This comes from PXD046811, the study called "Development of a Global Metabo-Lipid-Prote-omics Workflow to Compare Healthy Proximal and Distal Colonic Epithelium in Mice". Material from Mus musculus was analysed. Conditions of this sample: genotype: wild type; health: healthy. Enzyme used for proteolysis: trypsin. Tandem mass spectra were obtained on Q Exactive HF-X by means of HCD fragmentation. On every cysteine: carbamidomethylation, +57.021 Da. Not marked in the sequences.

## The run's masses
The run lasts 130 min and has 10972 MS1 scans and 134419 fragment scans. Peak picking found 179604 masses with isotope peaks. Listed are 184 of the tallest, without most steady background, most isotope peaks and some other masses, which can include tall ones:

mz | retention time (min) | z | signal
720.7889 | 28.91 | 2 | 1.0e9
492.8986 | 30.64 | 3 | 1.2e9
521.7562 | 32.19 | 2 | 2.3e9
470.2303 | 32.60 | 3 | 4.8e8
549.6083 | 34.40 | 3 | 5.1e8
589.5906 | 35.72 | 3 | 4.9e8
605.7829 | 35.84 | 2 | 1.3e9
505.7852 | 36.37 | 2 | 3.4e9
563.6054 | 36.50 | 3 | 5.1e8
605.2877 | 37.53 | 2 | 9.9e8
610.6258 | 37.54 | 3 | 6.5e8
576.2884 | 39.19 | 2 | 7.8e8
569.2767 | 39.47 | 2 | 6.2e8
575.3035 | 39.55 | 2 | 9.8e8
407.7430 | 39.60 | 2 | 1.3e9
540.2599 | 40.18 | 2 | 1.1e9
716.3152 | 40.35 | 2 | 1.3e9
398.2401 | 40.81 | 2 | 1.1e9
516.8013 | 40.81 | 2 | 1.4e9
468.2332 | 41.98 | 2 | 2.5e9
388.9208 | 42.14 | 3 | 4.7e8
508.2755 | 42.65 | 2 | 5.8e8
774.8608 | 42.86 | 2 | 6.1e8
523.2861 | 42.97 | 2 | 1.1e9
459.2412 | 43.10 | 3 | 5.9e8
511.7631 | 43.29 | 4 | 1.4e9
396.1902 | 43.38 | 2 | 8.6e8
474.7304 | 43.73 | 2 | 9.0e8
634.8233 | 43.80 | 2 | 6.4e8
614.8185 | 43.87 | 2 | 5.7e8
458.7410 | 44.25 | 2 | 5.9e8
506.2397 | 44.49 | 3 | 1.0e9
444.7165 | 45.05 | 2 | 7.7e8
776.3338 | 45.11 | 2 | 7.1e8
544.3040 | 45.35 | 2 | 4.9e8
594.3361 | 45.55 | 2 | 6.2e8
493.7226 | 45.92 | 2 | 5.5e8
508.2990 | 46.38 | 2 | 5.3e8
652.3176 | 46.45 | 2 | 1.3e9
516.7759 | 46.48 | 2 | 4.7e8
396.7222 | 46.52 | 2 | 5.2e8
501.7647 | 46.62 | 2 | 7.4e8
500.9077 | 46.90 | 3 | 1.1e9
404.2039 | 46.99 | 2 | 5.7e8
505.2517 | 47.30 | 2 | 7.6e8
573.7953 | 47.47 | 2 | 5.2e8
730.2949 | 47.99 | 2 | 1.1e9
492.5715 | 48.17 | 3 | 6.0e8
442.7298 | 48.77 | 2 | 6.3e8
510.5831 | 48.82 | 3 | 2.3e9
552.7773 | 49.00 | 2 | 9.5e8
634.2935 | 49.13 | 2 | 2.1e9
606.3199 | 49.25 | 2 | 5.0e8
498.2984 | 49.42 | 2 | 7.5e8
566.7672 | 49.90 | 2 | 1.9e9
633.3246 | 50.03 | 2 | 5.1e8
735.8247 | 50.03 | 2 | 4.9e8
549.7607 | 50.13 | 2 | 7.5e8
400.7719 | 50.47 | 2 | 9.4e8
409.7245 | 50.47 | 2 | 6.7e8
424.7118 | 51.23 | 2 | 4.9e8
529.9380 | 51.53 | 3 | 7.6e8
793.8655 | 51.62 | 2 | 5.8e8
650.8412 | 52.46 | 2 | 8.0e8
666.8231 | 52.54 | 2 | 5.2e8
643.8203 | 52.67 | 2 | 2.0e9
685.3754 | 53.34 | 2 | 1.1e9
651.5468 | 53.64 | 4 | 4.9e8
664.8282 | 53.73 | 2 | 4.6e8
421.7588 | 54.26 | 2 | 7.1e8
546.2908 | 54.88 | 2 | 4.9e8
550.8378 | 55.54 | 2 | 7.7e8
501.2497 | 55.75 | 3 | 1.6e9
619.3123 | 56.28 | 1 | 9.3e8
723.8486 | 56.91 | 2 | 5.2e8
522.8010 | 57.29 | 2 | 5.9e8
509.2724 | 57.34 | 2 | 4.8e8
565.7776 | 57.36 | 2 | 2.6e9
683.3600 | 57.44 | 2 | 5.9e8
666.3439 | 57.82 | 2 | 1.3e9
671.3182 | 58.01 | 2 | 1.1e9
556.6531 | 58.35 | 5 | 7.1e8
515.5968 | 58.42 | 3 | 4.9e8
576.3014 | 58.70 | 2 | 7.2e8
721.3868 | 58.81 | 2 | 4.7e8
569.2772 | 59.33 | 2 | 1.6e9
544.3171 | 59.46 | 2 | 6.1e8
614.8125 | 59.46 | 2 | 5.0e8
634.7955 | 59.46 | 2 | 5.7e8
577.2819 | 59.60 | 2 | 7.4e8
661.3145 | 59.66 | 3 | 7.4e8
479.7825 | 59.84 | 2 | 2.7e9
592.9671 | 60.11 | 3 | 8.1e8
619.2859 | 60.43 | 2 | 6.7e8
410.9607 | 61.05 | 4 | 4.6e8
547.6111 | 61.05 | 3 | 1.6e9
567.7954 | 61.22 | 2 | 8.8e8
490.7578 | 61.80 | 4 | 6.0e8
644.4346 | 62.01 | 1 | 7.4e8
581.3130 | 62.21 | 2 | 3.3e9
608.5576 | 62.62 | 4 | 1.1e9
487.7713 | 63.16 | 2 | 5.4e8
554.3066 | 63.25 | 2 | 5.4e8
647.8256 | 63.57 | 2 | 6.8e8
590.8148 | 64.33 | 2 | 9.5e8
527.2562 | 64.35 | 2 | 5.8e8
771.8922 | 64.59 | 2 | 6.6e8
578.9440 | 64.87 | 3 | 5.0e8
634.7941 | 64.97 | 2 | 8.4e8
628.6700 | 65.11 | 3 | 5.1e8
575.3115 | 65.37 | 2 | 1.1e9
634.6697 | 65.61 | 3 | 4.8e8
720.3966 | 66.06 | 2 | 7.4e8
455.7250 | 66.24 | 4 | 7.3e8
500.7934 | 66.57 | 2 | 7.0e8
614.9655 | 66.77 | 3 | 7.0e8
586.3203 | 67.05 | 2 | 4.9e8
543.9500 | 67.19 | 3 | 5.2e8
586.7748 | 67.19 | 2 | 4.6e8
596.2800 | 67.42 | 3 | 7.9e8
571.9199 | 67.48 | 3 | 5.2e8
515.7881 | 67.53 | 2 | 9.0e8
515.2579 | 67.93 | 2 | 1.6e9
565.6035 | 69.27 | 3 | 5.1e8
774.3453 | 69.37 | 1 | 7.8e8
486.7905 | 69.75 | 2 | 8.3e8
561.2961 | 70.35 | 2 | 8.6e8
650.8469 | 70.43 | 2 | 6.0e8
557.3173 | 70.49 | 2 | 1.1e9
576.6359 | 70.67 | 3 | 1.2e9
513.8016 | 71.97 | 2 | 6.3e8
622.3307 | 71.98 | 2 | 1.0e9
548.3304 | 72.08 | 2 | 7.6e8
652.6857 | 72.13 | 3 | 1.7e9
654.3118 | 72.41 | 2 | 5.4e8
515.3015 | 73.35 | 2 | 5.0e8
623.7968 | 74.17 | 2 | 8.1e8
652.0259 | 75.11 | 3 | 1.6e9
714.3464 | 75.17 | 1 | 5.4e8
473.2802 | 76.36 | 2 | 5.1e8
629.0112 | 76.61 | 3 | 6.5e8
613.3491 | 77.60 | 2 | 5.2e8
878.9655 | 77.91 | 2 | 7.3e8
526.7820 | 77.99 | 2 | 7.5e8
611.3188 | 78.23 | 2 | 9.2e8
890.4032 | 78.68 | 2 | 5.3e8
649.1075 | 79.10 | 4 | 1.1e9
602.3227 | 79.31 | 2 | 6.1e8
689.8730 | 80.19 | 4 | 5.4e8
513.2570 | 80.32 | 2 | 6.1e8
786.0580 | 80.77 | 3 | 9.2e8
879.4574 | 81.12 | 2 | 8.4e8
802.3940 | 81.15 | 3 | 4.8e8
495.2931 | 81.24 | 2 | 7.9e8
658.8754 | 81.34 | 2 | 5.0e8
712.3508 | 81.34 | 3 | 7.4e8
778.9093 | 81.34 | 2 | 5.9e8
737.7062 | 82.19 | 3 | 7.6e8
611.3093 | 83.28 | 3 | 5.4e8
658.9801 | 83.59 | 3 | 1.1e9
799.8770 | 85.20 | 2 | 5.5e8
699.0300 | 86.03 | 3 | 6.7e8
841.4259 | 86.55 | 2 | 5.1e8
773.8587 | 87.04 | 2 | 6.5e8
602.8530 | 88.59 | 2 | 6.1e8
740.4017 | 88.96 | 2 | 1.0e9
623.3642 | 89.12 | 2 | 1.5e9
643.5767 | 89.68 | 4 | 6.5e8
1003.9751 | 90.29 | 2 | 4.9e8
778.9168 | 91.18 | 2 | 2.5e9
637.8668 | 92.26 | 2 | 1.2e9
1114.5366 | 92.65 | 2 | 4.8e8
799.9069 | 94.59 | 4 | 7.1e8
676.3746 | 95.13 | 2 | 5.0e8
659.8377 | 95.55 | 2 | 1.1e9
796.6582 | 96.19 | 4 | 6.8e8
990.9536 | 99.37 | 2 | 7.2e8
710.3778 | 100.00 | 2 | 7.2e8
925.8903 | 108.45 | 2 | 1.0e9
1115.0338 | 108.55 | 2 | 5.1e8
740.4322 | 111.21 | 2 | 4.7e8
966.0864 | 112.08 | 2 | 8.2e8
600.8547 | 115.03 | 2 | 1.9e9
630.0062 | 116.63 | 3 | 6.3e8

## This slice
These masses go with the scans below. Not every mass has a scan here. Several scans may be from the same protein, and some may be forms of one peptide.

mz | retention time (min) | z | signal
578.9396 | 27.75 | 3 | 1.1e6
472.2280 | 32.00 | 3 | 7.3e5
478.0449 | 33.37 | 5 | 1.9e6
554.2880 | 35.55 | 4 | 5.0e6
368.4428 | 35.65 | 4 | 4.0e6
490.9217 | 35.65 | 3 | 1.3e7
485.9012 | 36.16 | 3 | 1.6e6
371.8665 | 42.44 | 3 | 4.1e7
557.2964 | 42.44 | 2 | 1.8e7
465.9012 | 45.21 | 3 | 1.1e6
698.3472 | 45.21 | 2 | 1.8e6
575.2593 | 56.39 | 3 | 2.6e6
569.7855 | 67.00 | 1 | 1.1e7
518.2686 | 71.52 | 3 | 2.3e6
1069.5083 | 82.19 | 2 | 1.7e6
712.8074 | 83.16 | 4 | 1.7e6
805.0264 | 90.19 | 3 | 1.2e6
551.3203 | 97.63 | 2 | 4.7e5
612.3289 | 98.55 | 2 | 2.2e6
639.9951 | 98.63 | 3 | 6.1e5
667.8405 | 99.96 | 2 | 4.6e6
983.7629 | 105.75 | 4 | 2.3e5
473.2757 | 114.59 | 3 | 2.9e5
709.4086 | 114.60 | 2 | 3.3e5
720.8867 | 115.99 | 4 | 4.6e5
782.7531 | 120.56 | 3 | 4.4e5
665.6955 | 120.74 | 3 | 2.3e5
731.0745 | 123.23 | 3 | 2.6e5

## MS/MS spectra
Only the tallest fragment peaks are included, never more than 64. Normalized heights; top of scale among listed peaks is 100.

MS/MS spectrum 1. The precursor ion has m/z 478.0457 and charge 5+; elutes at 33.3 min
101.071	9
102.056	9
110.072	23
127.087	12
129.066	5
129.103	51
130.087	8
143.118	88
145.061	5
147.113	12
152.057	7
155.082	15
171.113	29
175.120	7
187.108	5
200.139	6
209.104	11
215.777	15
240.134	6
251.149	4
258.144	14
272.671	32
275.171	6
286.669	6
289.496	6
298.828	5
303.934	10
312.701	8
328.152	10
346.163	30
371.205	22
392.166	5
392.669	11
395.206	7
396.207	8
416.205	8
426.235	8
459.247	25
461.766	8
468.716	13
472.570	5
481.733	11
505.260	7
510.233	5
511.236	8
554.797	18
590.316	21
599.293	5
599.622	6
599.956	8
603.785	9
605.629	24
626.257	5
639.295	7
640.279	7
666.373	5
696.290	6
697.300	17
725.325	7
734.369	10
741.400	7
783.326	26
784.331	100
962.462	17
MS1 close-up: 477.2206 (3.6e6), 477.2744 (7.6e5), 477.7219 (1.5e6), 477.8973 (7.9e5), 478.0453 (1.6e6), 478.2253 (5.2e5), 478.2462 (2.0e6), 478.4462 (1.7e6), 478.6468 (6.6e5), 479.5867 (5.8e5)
What each peak is: 147.113 y(1) +K; 275.171 y(2) +Q; 505.260 y(4) +TE; 734.369 y(6) +TQ; 962.462 y(8) +PM; 481.733 y(8)++; 605.629 y(17)+++; 209.104 b(2) +AH; 346.163 b(3) +H; 459.247 b(4) +L; 286.669 b(5)++ +I; 298.828 b(9)+++; 599.293 b(12)++ +SSE; 129.103 y(1)-H2O; 130.087 y(1)-NH3; 258.144 y(2)-NH3; 328.152 b(3)-H2O; 101.071 immonium Q; 102.056 immonium E; 110.072 immonium H
Putative peptide: AHHLIGAGHSSEVKPMTQTEQK - 0.99

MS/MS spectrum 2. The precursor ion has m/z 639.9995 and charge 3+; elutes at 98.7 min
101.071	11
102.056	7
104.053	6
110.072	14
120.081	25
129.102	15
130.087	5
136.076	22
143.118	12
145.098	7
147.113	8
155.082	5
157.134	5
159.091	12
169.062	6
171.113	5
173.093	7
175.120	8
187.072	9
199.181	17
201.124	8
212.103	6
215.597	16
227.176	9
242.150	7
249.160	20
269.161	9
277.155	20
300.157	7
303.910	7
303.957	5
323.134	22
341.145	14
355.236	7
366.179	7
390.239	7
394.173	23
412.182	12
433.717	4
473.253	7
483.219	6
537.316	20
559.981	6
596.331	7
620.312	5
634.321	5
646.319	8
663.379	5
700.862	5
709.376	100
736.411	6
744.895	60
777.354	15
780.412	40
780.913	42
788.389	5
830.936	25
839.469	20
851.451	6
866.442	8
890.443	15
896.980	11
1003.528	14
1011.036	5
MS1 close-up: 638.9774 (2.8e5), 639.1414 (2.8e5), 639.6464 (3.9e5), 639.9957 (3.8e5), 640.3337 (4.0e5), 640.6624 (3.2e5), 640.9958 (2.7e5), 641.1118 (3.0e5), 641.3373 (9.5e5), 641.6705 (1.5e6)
What each peak is: 175.120 y(1) +R; 596.331 y(10)++; 709.376 y(12)++ +PE; 744.895 y(13)++ +A; 780.412 y(14)++ +A; 830.936 y(15)++ +T; 866.442 y(16)++ +A; 187.072 b(2) +EG; 700.862 y(12)-NH3++; 169.062 b(2)-H2O; 341.145 b(4)-H2O; 412.182 b(5)-H2O; 483.219 b(6)-H2O; 102.056 a(1); 634.321 precursor-NH3+++; 120.081 immonium F; 780.913 y(14)++ iso1
Putative peptide: EGATAAPELSALEEAFRR - 0.90

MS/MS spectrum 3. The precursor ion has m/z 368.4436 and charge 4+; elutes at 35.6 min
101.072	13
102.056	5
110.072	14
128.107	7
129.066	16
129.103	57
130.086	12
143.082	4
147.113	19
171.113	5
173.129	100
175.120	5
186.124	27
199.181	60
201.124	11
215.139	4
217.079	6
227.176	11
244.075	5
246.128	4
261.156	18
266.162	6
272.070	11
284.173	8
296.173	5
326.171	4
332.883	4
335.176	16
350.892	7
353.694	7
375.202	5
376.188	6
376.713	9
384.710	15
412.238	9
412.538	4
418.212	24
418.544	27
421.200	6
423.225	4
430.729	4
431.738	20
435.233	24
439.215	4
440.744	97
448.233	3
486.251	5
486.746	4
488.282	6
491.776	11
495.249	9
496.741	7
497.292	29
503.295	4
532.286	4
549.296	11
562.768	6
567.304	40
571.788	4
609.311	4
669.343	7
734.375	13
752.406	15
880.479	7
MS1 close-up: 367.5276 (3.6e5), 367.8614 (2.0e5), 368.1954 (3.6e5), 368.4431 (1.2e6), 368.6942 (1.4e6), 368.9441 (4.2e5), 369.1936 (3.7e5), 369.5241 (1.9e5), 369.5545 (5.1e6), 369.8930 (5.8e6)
What each peak is: 147.113 y(1) +K; 261.156 y(3) +GG; 532.286 y(5) +RN[Deamidated]; 669.343 y(6) +H; 335.176 y(6)++; 384.710 y(7)++ +V; 435.233 y(8)++ +T; 491.776 y(9)++ +L; 571.788 y(10)++ +C; 201.124 b(2) +SI; 129.103 y(1)-H2O; 130.086 y(1)-NH3; 186.124 y(2)-H2O; 173.129 a(2); 101.072 immonium Q; 110.072 immonium H
Putative peptide: SIQCLTVHRN[Deamidated]GGK - 0.98

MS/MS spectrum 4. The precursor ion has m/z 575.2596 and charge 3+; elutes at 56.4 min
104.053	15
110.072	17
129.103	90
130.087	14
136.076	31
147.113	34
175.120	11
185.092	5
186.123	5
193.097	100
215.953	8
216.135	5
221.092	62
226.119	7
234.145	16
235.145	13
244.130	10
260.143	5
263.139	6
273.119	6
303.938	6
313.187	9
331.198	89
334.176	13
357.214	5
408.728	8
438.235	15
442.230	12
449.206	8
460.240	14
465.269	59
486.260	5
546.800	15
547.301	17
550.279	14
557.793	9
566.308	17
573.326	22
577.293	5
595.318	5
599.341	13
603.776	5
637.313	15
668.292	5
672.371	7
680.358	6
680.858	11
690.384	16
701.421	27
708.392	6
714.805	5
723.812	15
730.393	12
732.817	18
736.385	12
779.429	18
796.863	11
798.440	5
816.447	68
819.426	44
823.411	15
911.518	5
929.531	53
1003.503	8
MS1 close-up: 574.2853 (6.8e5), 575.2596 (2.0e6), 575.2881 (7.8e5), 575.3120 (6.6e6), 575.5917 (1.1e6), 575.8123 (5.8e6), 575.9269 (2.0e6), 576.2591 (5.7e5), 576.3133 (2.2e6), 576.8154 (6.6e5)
What each peak is: 175.120 y(1) +R; 550.279 y(4) +PFM; 637.313 y(5) +S; 736.385 y(6) +V; 823.411 y(7) +S; 603.776 y(10)++ +MDH; 668.292 y(11)++ +E; 732.817 y(12)++ +E; 796.863 y(13)++ +K; 260.143 b(2) +MK; 723.812 y(12)-H2O++; 104.053 immonium M; 110.072 immonium H
Putative peptide: MKEEMDHSVSPFMR - 0.90

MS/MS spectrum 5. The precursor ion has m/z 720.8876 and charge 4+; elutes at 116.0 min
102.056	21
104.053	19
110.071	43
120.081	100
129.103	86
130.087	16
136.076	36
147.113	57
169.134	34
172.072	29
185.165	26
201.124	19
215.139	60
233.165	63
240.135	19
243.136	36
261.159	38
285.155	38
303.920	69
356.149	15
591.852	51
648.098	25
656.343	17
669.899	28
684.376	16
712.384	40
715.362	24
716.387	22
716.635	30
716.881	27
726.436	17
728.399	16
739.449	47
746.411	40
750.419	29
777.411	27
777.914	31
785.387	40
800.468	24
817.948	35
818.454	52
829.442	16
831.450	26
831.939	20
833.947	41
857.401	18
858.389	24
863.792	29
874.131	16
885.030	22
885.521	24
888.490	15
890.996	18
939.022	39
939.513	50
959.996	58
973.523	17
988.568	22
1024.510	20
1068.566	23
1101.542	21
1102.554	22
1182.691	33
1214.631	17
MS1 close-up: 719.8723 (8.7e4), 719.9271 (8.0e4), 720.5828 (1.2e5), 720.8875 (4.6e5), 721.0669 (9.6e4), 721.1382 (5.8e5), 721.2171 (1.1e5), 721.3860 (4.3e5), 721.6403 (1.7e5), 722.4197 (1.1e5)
What each peak is: 147.113 y(1) +K; 785.387 y(7); 656.343 y(11)++; 777.411 y(13)++ +NK; 833.947 y(14)++ +L; 712.384 y(18)+++; 874.131 y(22)+++; 261.159 b(2) +FL; 746.411 b(6); 1101.542 b(9) +PEE; 1214.631 b(10) +I; 728.399 b(18)+++; 129.103 y(1)-H2O; 130.087 y(1)-NH3; 233.165 a(2); 716.387 precursor-H2O++++; 716.635 precursor-NH3++++; 102.056 immonium E; 104.053 immonium M; 110.071 immonium H; 120.081 immonium F; 136.076 immonium Y; 716.881 precursor-NH3++++ iso1; 777.914 y(13)++ iso1; 1102.554 b(9) iso1
Putative peptide: FLEKDIPEEILNKILYHSSFSVMK - 0.90

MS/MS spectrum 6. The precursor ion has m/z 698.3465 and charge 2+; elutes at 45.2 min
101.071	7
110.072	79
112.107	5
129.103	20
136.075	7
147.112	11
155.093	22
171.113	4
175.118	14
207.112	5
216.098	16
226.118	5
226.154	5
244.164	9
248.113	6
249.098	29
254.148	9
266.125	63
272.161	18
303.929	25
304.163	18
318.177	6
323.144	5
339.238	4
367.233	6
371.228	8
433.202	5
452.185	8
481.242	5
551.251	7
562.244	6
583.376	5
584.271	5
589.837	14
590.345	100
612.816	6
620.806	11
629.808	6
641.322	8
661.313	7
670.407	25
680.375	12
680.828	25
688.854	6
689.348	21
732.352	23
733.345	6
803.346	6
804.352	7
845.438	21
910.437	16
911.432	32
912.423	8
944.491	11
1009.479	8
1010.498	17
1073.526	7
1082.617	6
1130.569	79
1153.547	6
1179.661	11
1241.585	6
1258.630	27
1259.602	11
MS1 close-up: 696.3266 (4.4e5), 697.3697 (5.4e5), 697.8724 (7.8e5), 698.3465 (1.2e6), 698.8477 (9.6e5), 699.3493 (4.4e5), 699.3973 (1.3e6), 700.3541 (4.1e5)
What each peak is: 175.118 y(1) +R; 304.163 y(2) +E; 433.202 y(3) +E; 562.244 y(4) +E; 661.313 y(5) +V; 732.352 y(6) +A; 845.438 y(7) +L; 944.491 y(8) +V; 1073.526 y(9) +E; 1130.569 y(10) +G; 1258.630 y(11) +Q; 629.808 y(11)++; 266.125 b(2) +HQ; 323.144 b(3) +G; 452.185 b(4) +E; 551.251 b(5) +V; 1241.585 y(11)-NH3; 620.806 y(11)-H2O++; 248.113 b(2)-H2O; 249.098 b(2)-NH3; 689.348 precursor-H2O++; 171.113 int AV; 101.071 immonium Q; 110.072 immonium H
Putative peptide: HQGEVLAVEEER - 0.99

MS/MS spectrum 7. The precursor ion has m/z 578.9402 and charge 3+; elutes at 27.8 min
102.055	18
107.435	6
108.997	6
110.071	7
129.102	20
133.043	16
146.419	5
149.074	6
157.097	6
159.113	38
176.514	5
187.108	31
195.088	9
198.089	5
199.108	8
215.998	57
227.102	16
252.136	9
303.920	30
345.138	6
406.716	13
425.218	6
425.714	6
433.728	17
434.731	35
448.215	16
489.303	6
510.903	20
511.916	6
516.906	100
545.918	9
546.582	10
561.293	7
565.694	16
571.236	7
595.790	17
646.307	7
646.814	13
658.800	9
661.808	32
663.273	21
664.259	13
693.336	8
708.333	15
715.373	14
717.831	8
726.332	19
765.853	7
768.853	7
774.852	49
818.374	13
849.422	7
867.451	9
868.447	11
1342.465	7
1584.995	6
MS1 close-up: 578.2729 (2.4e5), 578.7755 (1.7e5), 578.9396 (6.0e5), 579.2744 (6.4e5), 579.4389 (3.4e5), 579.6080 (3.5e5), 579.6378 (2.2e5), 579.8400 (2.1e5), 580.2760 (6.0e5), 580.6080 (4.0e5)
What each peak is: 489.303 y(4); 849.422 y(8); 425.218 y(8)++; 661.808 y(12)++; 726.332 y(13)++ +E; 774.852 y(14)++ +P; 516.906 y(14)+++; 818.374 y(15)++ +S; 545.918 y(15)+++; 187.108 b(2) +VS; 765.853 y(14)-H2O++; 159.113 a(2); 345.138 int ESQ; 571.236 int PESQE; 102.055 immonium E
Putative peptide: VSPESQEEGTSDKKVD - 0.90

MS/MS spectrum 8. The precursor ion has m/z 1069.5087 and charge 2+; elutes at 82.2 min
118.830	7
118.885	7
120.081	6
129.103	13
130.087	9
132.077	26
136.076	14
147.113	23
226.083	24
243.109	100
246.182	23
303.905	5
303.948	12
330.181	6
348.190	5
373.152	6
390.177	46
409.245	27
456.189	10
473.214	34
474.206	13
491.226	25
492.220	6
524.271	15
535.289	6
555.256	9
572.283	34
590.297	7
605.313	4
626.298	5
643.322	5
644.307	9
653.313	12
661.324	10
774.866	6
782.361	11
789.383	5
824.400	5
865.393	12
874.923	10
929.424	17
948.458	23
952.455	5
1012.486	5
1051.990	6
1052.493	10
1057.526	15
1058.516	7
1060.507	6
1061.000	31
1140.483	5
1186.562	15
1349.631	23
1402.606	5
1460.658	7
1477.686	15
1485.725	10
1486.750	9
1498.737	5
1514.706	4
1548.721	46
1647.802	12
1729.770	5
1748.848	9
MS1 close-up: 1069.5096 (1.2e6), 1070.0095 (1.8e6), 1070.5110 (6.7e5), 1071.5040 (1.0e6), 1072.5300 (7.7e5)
What each peak is: 147.113 y(1) +K; 246.182 y(2) +V; 409.245 y(3) +Y; 524.271 y(4) +D; 653.313 y(5) +E; 782.361 y(6) +E; 929.424 y(7) +F; 1057.526 y(8) +K; 1186.562 y(9) +E; 1349.631 y(10) +Y; 1477.686 y(11) +Q; 1548.721 y(12) +A; 774.866 y(12)++; 1647.802 y(13) +V; 824.400 y(13)++; 1748.848 y(14) +T; 874.923 y(14)++; 948.458 y(15)++ +F; 1012.486 y(16)++ +Q; 243.109 b(2) +NQ; 390.177 b(3) +F; 491.226 b(4) +T; 590.297 b(5) +V; 661.324 b(6) +A; 789.383 b(7) +Q; 952.455 b(8) +Y; 1729.770 b(14); 865.393 b(14)++; 129.103 y(1)-H2O; 130.087 y(1)-NH3; 1460.658 y(11)-NH3; 226.083 b(2)-NH3; 373.152 b(3)-NH3; 473.214 b(4)-H2O; 572.283 b(5)-H2O; 643.322 b(6)-H2O; 644.307 b(6)-NH3; 1060.507 precursor-H2O++; 1061.000 precursor-NH3++; 330.181 int FTV-H2O; 348.190 int FTV; 120.081 immonium F; 136.076 immonium Y
Putative peptide: NQFTVAQYEKFEEDYVK - 0.99

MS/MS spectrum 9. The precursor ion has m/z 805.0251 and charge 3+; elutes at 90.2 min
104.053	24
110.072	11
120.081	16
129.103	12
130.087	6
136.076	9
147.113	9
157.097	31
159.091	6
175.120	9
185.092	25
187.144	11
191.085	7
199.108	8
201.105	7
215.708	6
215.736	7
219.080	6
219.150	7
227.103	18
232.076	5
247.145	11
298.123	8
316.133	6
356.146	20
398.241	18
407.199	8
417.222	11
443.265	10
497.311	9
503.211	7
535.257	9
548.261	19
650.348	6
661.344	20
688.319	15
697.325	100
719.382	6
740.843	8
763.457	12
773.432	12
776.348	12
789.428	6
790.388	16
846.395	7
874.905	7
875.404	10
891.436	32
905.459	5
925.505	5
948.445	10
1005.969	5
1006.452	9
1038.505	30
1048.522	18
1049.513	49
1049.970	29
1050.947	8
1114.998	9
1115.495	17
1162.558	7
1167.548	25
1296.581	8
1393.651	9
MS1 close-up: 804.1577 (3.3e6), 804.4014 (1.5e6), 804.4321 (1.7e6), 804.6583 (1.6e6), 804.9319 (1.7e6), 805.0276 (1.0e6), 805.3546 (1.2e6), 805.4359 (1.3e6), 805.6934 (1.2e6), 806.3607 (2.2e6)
What each peak is: 147.113 y(1) +K; 407.199 y(3) +ME; 535.257 y(4) +Q; 719.382 y(6) +AI; 905.459 y(7) +W; 1162.558 y(9) +EQ; 846.395 y(13)++; 874.905 y(14)++ +G; 948.445 y(15)++ +F; 1005.969 y(16)++ +D; 1114.998 y(18)++ +MS; 185.092 b(2) +SP; 316.133 b(3) +M; 129.103 y(1)-H2O; 130.087 y(1)-NH3; 298.123 b(3)-H2O; 157.097 a(2); 104.053 immonium M; 110.072 immonium H; 120.081 immonium F; 136.076 immonium Y; 159.091 immonium W; 875.404 y(14)++ iso1; 1115.495 y(18)++ iso1
Putative peptide: SPMSDFGTQHYEQWAIQMEK - 0.99

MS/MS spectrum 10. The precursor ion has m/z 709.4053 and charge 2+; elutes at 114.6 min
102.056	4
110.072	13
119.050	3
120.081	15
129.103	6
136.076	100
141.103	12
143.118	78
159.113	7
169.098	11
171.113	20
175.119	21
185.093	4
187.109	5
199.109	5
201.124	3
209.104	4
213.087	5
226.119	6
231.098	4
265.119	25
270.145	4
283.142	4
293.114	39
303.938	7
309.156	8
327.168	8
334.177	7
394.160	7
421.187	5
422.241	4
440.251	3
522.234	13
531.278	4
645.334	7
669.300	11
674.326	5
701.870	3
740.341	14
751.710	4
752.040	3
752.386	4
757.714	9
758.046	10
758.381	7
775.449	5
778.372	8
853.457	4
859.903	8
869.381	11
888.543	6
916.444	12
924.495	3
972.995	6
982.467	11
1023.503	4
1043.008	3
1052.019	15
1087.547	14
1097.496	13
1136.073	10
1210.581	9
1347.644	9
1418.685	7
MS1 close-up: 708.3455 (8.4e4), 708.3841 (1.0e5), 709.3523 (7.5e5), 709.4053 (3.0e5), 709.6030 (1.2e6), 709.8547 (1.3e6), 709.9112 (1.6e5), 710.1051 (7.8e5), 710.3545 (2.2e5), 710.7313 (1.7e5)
What each peak is: 175.119 y(1) +R; 775.449 y(6); 888.543 y(7) +L; 187.109 b(2) +SV; 758.381 b(7); 169.098 b(2)-H2O; 853.457 b(8)-H2O; 159.113 a(2); 102.056 immonium E
Putative peptide: SVETLLDLIMKR - 0.90
Apparently also in the isolation window: GIYETPAGTILYHAHLDIEAFTMDR (4+), giving 171.113 b(2); 334.177 b(3); 421.187 y(3); 522.234 y(4); 669.300 y(5); 740.341 y(6); 869.381 y(7); 982.467 y(8); 1097.496 y(9); 1210.581 y(10); 1347.644 y(11); 1418.685 y(12)

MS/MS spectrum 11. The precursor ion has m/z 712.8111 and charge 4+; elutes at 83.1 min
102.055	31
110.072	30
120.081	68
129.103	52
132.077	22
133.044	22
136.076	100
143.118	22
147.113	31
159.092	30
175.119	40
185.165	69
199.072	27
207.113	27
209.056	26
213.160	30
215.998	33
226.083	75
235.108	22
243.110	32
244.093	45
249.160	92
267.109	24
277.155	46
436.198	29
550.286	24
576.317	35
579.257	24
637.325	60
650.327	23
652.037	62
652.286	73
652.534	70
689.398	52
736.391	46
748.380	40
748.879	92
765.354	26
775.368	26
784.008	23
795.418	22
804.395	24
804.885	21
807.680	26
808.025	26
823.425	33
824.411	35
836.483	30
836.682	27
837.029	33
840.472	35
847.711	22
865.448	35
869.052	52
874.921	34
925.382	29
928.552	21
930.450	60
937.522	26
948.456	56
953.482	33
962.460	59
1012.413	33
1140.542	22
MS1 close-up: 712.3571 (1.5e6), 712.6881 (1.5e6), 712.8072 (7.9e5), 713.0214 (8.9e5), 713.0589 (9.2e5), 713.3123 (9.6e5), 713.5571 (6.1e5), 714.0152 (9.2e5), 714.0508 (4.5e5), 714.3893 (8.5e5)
What each peak is: 175.119 y(1) +R; 550.286 y(4) +PFM; 637.325 y(5) +S; 736.391 y(6) +V; 823.425 y(7) +S; 784.008 y(19)+++; 807.680 y(20)+++ +A; 836.682 y(21)+++ +S; 869.052 y(22)+++ +P; 652.037 y(22)++++; 244.093 b(2) +EN; 436.198 y(3)-NH3; 226.083 b(2)-H2O; 102.055 a(1); 110.072 immonium H; 120.081 immonium F; 136.076 immonium Y; 652.286 y(22)++++ iso1; 652.534 y(22)++++ iso2
Putative peptide: ENPSANYTTMMKEEM[Oxidation]DHSVSPFMR - 0.40; or ENPSANYTTMM[Oxidation]KEEMDHSVSPFMR - 0.25; or ENPSANYTTM[Oxidation]MKEEMDHSVSPFMR - 0.25

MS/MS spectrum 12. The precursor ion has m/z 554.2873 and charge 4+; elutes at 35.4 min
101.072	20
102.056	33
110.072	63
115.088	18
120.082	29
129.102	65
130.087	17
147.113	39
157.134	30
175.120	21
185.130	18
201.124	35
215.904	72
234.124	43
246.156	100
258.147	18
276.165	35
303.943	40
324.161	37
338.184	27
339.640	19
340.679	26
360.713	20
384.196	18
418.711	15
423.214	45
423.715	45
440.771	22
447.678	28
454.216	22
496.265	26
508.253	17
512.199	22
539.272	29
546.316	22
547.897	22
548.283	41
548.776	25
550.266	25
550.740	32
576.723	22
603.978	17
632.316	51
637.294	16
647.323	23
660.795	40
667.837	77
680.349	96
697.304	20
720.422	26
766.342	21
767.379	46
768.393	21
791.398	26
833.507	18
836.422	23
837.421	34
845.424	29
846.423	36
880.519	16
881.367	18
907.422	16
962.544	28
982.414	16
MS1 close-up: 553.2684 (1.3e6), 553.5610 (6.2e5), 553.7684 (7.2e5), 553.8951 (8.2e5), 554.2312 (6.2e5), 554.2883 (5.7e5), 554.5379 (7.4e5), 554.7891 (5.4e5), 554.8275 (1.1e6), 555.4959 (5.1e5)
What each peak is: 175.120 y(1) +R; 496.265 y(4) +PSH; 680.349 y(6) +PS; 340.679 y(6)++; 767.379 y(7) +S; 632.316 b(13)++; 667.837 b(14)++ +A; 836.422 b(8)-H2O; 418.711 b(8)-H2O++; 539.272 b(11)-H2O++; 110.072 immonium H
Putative peptide: RKPCPAGSGPSPAALSPSPSHR - 0.90

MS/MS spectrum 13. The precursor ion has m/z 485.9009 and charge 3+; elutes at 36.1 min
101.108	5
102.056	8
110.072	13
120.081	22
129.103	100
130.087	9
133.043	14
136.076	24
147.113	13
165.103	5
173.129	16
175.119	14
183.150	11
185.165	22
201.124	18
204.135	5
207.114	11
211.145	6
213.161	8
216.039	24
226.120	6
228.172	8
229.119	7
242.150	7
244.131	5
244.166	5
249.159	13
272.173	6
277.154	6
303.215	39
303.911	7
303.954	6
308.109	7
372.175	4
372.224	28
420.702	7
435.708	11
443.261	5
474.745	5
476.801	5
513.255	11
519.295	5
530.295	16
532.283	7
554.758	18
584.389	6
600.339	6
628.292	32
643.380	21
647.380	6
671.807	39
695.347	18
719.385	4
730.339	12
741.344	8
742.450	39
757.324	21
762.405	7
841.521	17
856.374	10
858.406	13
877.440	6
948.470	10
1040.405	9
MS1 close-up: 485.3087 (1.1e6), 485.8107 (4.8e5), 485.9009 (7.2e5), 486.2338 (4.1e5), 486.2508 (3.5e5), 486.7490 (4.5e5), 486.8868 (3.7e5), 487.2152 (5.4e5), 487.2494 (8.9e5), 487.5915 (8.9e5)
What each peak is: 175.119 y(1) +R; 303.215 y(2) +K; 519.295 y(4) +TD; 647.380 y(5) +K; 762.405 y(6) +D; 877.440 y(7) +D; 948.470 y(8) +A; 474.745 y(8)++; 554.758 y(9)++ +C; 628.292 y(10)++ +F; 671.807 y(11)++ +S; 201.124 b(2) +IS; 173.129 a(2); 101.108 immonium K; 120.081 immonium F; 133.043 immonium C(cam)
Putative peptide: ISFCADDKTDKR - 0.99

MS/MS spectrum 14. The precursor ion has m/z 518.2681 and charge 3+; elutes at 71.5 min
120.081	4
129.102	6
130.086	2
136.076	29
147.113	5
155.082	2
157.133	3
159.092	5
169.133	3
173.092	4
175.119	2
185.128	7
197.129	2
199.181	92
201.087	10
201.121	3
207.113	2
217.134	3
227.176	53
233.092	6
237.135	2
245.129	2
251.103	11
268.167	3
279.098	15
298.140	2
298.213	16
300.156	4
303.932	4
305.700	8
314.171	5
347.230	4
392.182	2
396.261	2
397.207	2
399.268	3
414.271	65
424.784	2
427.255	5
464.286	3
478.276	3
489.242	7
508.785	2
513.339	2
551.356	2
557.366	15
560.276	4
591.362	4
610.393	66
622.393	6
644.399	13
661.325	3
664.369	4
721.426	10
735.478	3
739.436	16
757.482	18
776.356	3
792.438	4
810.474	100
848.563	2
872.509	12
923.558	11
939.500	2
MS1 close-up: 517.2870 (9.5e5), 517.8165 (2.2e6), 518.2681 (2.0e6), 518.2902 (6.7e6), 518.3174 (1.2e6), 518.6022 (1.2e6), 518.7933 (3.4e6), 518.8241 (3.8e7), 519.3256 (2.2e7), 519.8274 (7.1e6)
What each peak is: 175.119 y(1) +R; 489.242 y(4) +GQE; 245.129 y(4)++; 560.276 y(5) +A; 661.325 y(6) +T; 776.356 y(7) +D; 237.135 b(2) +VH; 478.276 b(4) +LQ; 591.362 b(5) +L; 159.092 immonium W
Putative peptide: VHLQLWDTAGQER - 0.90
Apparently also in the isolation window: LLAEPVPGIK (2+), giving 147.113 y(1); 227.176 b(2); 298.213 b(3); 414.271 y(4); 427.255 b(4); 513.339 y(5); 610.393 y(6); 739.436 y(7); 810.474 y(8); 923.558 y(9)

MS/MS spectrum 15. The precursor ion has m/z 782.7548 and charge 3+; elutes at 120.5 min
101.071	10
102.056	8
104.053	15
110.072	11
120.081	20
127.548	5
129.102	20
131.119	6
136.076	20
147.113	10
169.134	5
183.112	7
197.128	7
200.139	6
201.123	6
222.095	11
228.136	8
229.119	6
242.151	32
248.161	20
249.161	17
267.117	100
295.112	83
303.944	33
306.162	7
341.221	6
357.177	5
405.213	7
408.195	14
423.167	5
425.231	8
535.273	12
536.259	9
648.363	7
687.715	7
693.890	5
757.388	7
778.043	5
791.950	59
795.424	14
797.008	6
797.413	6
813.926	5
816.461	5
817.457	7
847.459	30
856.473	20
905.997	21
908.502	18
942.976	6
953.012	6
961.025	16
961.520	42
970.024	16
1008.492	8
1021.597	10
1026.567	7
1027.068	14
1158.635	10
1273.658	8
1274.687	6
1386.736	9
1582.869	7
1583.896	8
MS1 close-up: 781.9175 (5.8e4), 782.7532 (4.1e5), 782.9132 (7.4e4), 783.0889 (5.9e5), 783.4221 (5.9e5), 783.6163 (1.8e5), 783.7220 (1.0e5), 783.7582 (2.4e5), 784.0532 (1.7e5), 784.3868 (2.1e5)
What each peak is: 147.113 y(1) +K; 248.161 y(2) +T; 535.273 y(5) +SAE; 648.363 y(6) +L; 795.424 y(7) +F; 908.502 y(8) +I; 1021.597 y(9) +L; 1158.635 y(10) +H; 1273.658 y(11) +D; 1386.736 y(12) +L; 693.890 y(12)++; 1582.869 y(14) +PV; 791.950 y(14)++; 856.473 y(15)++ +E; 905.997 y(16)++ +V; 970.024 y(17)++ +Q; 1026.567 y(18)++ +I; 295.112 b(2) +MY; 408.195 b(3) +I; 536.259 b(4) +Q; 129.102 y(1)-H2O; 847.459 y(15)-H2O++; 961.025 y(17)-H2O++; 961.520 y(17)-NH3++; 267.117 a(2); 169.134 int PV-CO; 183.112 int LS-H2O; 197.128 int PV; 200.139 int QV-CO; 201.123 int LS; 228.136 int QV; 229.119 int VE; 242.151 int IQ; 341.221 int IQV; 357.177 int QVE; 405.213 int YIQ; 101.071 immonium Q; 102.056 immonium E; 104.053 immonium M; 110.072 immonium H; 120.081 immonium F; 136.076 immonium Y; 1027.068 y(18)++ iso1
Putative peptide: MYIQVEPVLDHLIFLSAETK - 0.99

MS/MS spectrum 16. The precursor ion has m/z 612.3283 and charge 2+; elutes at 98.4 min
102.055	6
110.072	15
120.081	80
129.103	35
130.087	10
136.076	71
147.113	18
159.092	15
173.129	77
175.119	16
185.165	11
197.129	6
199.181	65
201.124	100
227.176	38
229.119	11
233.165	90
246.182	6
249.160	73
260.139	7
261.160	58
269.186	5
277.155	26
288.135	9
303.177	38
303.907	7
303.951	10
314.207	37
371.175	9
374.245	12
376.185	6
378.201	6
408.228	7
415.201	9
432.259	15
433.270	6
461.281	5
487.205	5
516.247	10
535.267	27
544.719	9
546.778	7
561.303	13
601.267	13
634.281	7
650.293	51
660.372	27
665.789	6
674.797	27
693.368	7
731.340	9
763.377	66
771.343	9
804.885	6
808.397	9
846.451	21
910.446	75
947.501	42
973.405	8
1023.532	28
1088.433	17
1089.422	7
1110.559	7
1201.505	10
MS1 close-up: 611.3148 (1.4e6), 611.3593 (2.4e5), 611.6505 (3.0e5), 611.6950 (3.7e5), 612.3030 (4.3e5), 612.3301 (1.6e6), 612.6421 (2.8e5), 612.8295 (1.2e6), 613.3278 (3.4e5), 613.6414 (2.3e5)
What each peak is: 175.119 y(1) +R; 535.267 y(4) +SCL; 650.293 y(5) +D; 763.377 y(6) +L; 910.446 y(7) +F; 1023.532 y(8) +L; 201.124 b(2) +SL; 314.207 b(3) +L; 461.281 b(4) +F; 173.129 a(2); 374.245 int LLF; 376.185 int FLD; 120.081 immonium F
Putative peptide: SLLFLDSCLR - 0.95
Apparently also in the isolation window: LYTWVEWVK (2+), giving 147.113 y(1); 246.182 y(2); 277.155 b(2); 378.201 b(3); 432.259 y(3); 561.303 y(4); 660.372 y(5); 846.451 y(6); 947.501 y(7); 1110.559 y(8)

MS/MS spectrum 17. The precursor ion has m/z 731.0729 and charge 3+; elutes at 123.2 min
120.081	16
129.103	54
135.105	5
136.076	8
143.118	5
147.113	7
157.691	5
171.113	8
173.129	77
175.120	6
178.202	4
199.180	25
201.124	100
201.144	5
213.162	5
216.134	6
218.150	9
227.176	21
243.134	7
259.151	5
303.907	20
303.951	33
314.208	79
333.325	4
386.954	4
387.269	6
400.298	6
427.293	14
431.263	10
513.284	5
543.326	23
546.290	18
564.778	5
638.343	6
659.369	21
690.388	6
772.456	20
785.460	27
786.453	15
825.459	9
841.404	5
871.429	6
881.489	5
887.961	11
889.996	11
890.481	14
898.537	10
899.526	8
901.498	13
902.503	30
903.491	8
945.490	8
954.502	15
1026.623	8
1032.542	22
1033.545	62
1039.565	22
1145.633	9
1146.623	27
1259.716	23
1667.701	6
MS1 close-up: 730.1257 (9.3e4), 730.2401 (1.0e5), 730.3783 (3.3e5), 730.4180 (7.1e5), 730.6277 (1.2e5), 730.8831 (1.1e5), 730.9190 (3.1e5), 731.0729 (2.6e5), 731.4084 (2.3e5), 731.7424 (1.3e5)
What each peak is: 175.120 y(1) +R; 387.269 y(3) +VL; 785.460 y(7); 898.537 y(8) +L; 1026.623 y(9) +K; 825.459 y(14)++; 889.996 y(15)++ +E; 954.502 y(16)++ +E; 1039.565 y(18)++ +GI; 171.113 b(2) +IG; 881.489 y(15)-NH3++; 945.490 y(16)-H2O++; 871.429 b(8)-H2O; 638.343 b(11)-H2O++; 143.118 a(2); 120.081 immonium F; 136.076 immonium Y
Putative peptide: IGIEEFAEYLKLPVSDVLR - 0.99

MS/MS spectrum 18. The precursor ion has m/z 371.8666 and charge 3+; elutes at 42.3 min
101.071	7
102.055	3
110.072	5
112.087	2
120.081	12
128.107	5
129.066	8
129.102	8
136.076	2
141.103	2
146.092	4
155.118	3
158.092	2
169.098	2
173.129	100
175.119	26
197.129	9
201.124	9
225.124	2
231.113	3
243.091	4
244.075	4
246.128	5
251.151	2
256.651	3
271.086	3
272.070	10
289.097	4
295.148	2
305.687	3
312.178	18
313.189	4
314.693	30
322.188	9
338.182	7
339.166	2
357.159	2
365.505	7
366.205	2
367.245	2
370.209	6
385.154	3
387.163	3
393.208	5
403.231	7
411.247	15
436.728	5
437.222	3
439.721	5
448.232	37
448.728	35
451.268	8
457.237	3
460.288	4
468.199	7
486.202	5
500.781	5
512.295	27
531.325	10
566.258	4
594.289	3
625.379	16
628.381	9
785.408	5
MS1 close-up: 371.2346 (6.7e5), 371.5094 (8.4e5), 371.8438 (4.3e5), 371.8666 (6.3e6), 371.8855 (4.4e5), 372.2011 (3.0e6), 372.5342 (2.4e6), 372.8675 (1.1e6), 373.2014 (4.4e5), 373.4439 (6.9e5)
Relative to scan 3, the neutral mass is about 357.17 Da lighter. Shared peaks include that scan's b(2). Shifted by that mass, divided by the ion's charge: that scan's y(5) to 175.119 (y(1) here), y(6) to 312.178 (y(2) here), y(8)++ to 256.651 (y(4)++ here), y(9)++ to 313.189 (y(5)++ here), y(10)++ to 393.208 (y(6)++ here).
What each peak is: 175.119 y(1) +R; 312.178 y(2) +H; 411.247 y(3) +V; 512.295 y(4) +T; 256.651 y(4)++; 625.379 y(5) +L; 313.189 y(5)++; 785.408 y(6) +C; 393.208 y(6)++; 457.237 y(7)++ +Q; 201.124 b(2) +SI; 158.092 y(1)-NH3; 448.232 y(7)-H2O++; 448.728 y(7)-NH3++; 173.129 a(2); 289.097 int QC; 338.182 int TVH; 451.268 int LTVH; 101.071 immonium Q; 110.072 immonium H; 112.087 immonium R-NH3
Putative peptide: SIQCLTVHR - 0.99

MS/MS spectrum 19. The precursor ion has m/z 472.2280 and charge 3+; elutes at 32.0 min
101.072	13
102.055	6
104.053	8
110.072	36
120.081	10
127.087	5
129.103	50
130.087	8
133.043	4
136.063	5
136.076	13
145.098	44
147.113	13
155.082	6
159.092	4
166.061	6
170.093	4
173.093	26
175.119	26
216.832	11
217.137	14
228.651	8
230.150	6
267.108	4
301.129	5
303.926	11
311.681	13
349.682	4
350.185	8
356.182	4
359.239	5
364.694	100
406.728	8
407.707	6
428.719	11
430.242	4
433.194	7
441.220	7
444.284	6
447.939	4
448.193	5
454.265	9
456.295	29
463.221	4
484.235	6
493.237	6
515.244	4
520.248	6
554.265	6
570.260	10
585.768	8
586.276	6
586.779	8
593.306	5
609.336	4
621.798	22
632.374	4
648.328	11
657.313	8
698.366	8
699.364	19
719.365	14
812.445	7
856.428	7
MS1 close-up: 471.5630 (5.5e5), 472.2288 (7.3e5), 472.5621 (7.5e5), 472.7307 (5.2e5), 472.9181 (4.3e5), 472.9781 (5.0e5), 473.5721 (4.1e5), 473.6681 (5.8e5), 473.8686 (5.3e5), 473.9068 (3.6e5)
What each peak is: 147.113 y(1) +K; 648.328 y(7); 719.365 y(8) +A; 856.428 y(9) +H; 428.719 y(9)++; 493.237 y(10)++ +E; 586.276 y(11)++ +W; 621.798 y(12)++ +A; 657.313 y(13)++ +A; 173.093 b(2) +TA; 129.103 y(1)-H2O; 130.087 y(1)-NH3; 484.235 y(10)-H2O++; 155.082 b(2)-H2O; 145.098 a(2); 102.055 immonium E; 110.072 immonium H; 159.092 immonium W; 586.779 y(11)++ iso1
Putative peptide: TAAWEHAGGNTTAK - 0.99

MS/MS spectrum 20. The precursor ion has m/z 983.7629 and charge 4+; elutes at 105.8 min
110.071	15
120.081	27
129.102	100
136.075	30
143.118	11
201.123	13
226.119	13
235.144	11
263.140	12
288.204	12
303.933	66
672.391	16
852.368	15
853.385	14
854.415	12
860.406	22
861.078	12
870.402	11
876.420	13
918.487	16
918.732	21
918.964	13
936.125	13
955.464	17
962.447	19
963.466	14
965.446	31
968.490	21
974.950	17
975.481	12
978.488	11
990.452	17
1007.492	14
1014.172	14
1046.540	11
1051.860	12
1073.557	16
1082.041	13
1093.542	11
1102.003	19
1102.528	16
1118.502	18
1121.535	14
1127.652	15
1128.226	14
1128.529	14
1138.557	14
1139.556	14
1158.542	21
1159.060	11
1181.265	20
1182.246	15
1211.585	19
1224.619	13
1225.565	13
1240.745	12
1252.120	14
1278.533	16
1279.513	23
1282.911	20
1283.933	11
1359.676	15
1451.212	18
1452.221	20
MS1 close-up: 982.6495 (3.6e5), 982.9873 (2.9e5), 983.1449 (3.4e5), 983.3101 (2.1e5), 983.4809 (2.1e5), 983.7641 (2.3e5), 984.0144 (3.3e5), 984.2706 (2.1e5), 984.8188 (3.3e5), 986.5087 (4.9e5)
What each peak is: 672.391 y(6); 1127.652 y(10); 1240.745 y(11) +L; 1451.212 y(26)++; 1181.265 y(32)+++; 263.140 b(2) +YV; 918.487 b(8); 860.406 b(23)+++; 129.102 y(1)-H2O; 235.144 a(2); 110.071 immonium H; 136.075 immonium Y
Putative peptide: YVKPTLTDLPSPSSETAHDECLHLLTLLQPTLVDK - 0.60

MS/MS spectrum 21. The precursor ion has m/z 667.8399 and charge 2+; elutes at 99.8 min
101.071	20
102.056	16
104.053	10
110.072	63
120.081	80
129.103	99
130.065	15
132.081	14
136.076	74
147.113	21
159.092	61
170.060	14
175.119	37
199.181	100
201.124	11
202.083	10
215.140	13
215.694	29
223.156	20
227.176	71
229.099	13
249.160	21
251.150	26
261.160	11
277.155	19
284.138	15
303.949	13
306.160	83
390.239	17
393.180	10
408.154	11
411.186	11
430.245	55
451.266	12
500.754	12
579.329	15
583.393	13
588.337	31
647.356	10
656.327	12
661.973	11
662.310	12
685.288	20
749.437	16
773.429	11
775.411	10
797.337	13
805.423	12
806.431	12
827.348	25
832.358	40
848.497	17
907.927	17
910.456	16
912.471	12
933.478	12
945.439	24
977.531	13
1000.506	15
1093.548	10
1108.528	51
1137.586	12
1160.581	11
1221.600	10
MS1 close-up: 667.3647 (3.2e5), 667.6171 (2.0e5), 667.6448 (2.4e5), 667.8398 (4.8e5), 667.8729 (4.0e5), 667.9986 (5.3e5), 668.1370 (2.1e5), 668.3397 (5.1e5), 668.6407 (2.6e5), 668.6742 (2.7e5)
What each peak is: 147.113 y(1) +K; 393.180 y(3) +DM; 685.288 y(5) +YE; 832.358 y(6) +F; 945.439 y(7) +L; 1221.600 y(9) +LY; 227.176 b(2) +IL; 390.239 b(3) +Y; 129.103 y(1)-H2O; 199.181 a(2); 102.056 immonium E; 104.053 immonium M; 120.081 immonium F; 136.076 immonium Y
Putative peptide: ILYLFYEDMK - 0.99

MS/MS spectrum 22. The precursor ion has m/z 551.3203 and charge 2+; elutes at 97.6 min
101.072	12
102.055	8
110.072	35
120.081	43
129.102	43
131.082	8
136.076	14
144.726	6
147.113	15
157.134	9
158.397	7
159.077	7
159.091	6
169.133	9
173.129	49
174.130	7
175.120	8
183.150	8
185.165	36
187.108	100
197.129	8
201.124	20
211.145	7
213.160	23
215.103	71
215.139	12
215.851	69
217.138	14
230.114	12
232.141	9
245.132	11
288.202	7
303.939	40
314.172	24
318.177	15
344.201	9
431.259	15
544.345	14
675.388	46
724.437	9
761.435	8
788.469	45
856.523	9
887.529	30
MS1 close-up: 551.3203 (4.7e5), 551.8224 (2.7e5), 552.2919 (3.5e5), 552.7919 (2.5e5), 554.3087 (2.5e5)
What each peak is: 147.113 y(1) +K; 318.177 y(3) +GN; 431.259 y(4) +L; 544.345 y(5) +L; 675.388 y(6) +M; 788.469 y(7) +I; 887.529 y(8) +V; 215.103 b(2) +DV; 314.172 b(3) +V; 129.102 y(1)-H2O; 187.108 a(2); 344.201 int VIM
Putative peptide: DVVIMLLGNK - 0.50; or DVVLMLLGNK - 0.50

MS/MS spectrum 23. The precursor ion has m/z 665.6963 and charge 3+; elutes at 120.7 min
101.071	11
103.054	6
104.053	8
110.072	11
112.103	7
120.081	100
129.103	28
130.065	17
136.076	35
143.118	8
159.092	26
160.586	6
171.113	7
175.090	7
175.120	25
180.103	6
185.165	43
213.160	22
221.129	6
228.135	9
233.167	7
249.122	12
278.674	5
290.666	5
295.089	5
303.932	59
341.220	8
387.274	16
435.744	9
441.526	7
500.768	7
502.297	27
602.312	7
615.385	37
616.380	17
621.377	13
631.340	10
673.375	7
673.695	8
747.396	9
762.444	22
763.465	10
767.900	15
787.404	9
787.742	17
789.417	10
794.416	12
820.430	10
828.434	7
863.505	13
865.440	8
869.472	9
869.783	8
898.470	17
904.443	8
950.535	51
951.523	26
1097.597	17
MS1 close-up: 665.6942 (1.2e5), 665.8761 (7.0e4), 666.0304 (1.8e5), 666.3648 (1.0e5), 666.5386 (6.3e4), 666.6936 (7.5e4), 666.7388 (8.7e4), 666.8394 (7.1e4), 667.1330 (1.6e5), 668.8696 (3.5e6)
What each peak is: 175.120 y(1) +R; 387.274 y(3) +VL; 502.297 y(4) +D; 615.385 y(5) +L; 762.444 y(6) +F; 863.505 y(7) +T; 950.535 y(8) +S; 1097.597 y(9) +F; 213.160 b(2) +IV; 341.220 b(3) +Q; 898.470 b(7); 747.396 b(12)++; 185.165 a(2); 221.129 int TF-CO; 228.135 int VQ; 249.122 int TF; 101.071 immonium Q; 120.081 immonium F; 159.092 immonium W
Putative peptide: IVQKENWFSTFLDVLR - 0.99

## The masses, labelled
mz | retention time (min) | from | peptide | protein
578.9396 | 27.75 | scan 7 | VSPESQEEGTSDKKVD | Lpcat2
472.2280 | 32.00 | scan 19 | TAAWEHAGGNTTAK | Micall2
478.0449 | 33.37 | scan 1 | AHHLIGAGHSSEVKPMTQTEQK | Ifih1
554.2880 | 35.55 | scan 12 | RKPCPAGSGPSPAALSPSPSHR | Micall2
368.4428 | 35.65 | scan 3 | SIQCLTVHRN[Deamidated]GGK | Wdr1
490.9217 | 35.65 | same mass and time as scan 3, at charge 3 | SIQCLTVHRN[Deamidated]GGK | Wdr1
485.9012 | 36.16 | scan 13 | ISFCADDKTDKR | Gulp1
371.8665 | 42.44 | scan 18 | SIQCLTVHR | Wdr1
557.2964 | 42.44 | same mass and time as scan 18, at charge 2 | SIQCLTVHR | Wdr1
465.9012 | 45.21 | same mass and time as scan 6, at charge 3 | HQGEVLAVEEER | Phldb1
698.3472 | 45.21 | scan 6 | HQGEVLAVEEER | Phldb1
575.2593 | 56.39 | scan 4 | MKEEMDHSVSPFMR | Sult1d1
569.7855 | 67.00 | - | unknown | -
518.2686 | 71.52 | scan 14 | VHLQLWDTAGQER | Rab27b
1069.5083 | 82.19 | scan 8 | NQFTVAQYEKFEEDYVK | Sult1d1
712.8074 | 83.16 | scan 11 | ENPSANYTTMMKEEM[Oxidation]DHSVSPFMR (site uncertain) | Sult1d1
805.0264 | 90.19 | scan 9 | SPMSDFGTQHYEQWAIQMEK | Ifih1
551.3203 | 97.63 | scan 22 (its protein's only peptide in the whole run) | DVVIMLLGNK (I or L uncertain) | Rab26 (or a close relative) (rests on one peptide)
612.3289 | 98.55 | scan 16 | SLLFLDSCLR | Qtrt2
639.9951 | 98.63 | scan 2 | EGATAAPELSALEEAFRR | Tppp
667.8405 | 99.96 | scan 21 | ILYLFYEDMK | Sult1d1 (or a close relative)
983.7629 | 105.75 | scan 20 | YVKPTLTDLPSPSSETAHDECLHLLTLLQPTLVDK (uncertain) | Ifih1, if the peptide is right
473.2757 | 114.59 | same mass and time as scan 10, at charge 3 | SVETLLDLIMKR | Rab27b
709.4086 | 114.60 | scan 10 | SVETLLDLIMKR | Rab27b
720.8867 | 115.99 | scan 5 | FLEKDIPEEILNKILYHSSFSVMK | Sult1d1
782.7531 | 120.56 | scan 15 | MYIQVEPVLDHLIFLSAETK | Ifih1
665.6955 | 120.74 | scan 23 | IVQKENWFSTFLDVLR | Ifih1
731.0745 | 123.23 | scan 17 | IGIEEFAEYLKLPVSDVLR | Lpcat2

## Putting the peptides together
- Scans 1, 9, 15 and 23: 4 peptides of Interferon-induced helicase C domain-containing protein 1 (Ifih1, Q8R5F7). These scans cover residues 24-43, 171-186, 569-588 and 751-772 of its 1025 residues. Scan 20 may belong here too.
- Scans 3 and 18: 2 peptides of WD repeat-containing protein 1 (Wdr1, O88342). These scans cover residues 322-334 of its 606 residues.
- Scans 4, 5, 8, 11 and 21: 5 peptides of Sulfotransferase 1 family member D1 (Sult1d1, Q3UZZ6). These scans cover residues 188-197, 210-257 and 266-282 of its 295 residues. 1 of the peptides could also come from a close relative.
- Scans 7 and 17: 2 peptides of Lysophosphatidylcholine acyltransferase 2 (Lpcat2, Q8BYI6). These scans cover residues 379-397 and 529-544 of its 544 residues.
- Scans 10 and 14: 2 peptides of Ras-related protein Rab-27B (Rab27b, Q99P58). These scans cover residues 68-80 and 173-184 of its 218 residues.
- Scans 12 and 19: 2 peptides of MICAL-like protein 2 (Micall2, Q3TN34). These scans cover residues 290-303 and 751-772 of its 1009 residues.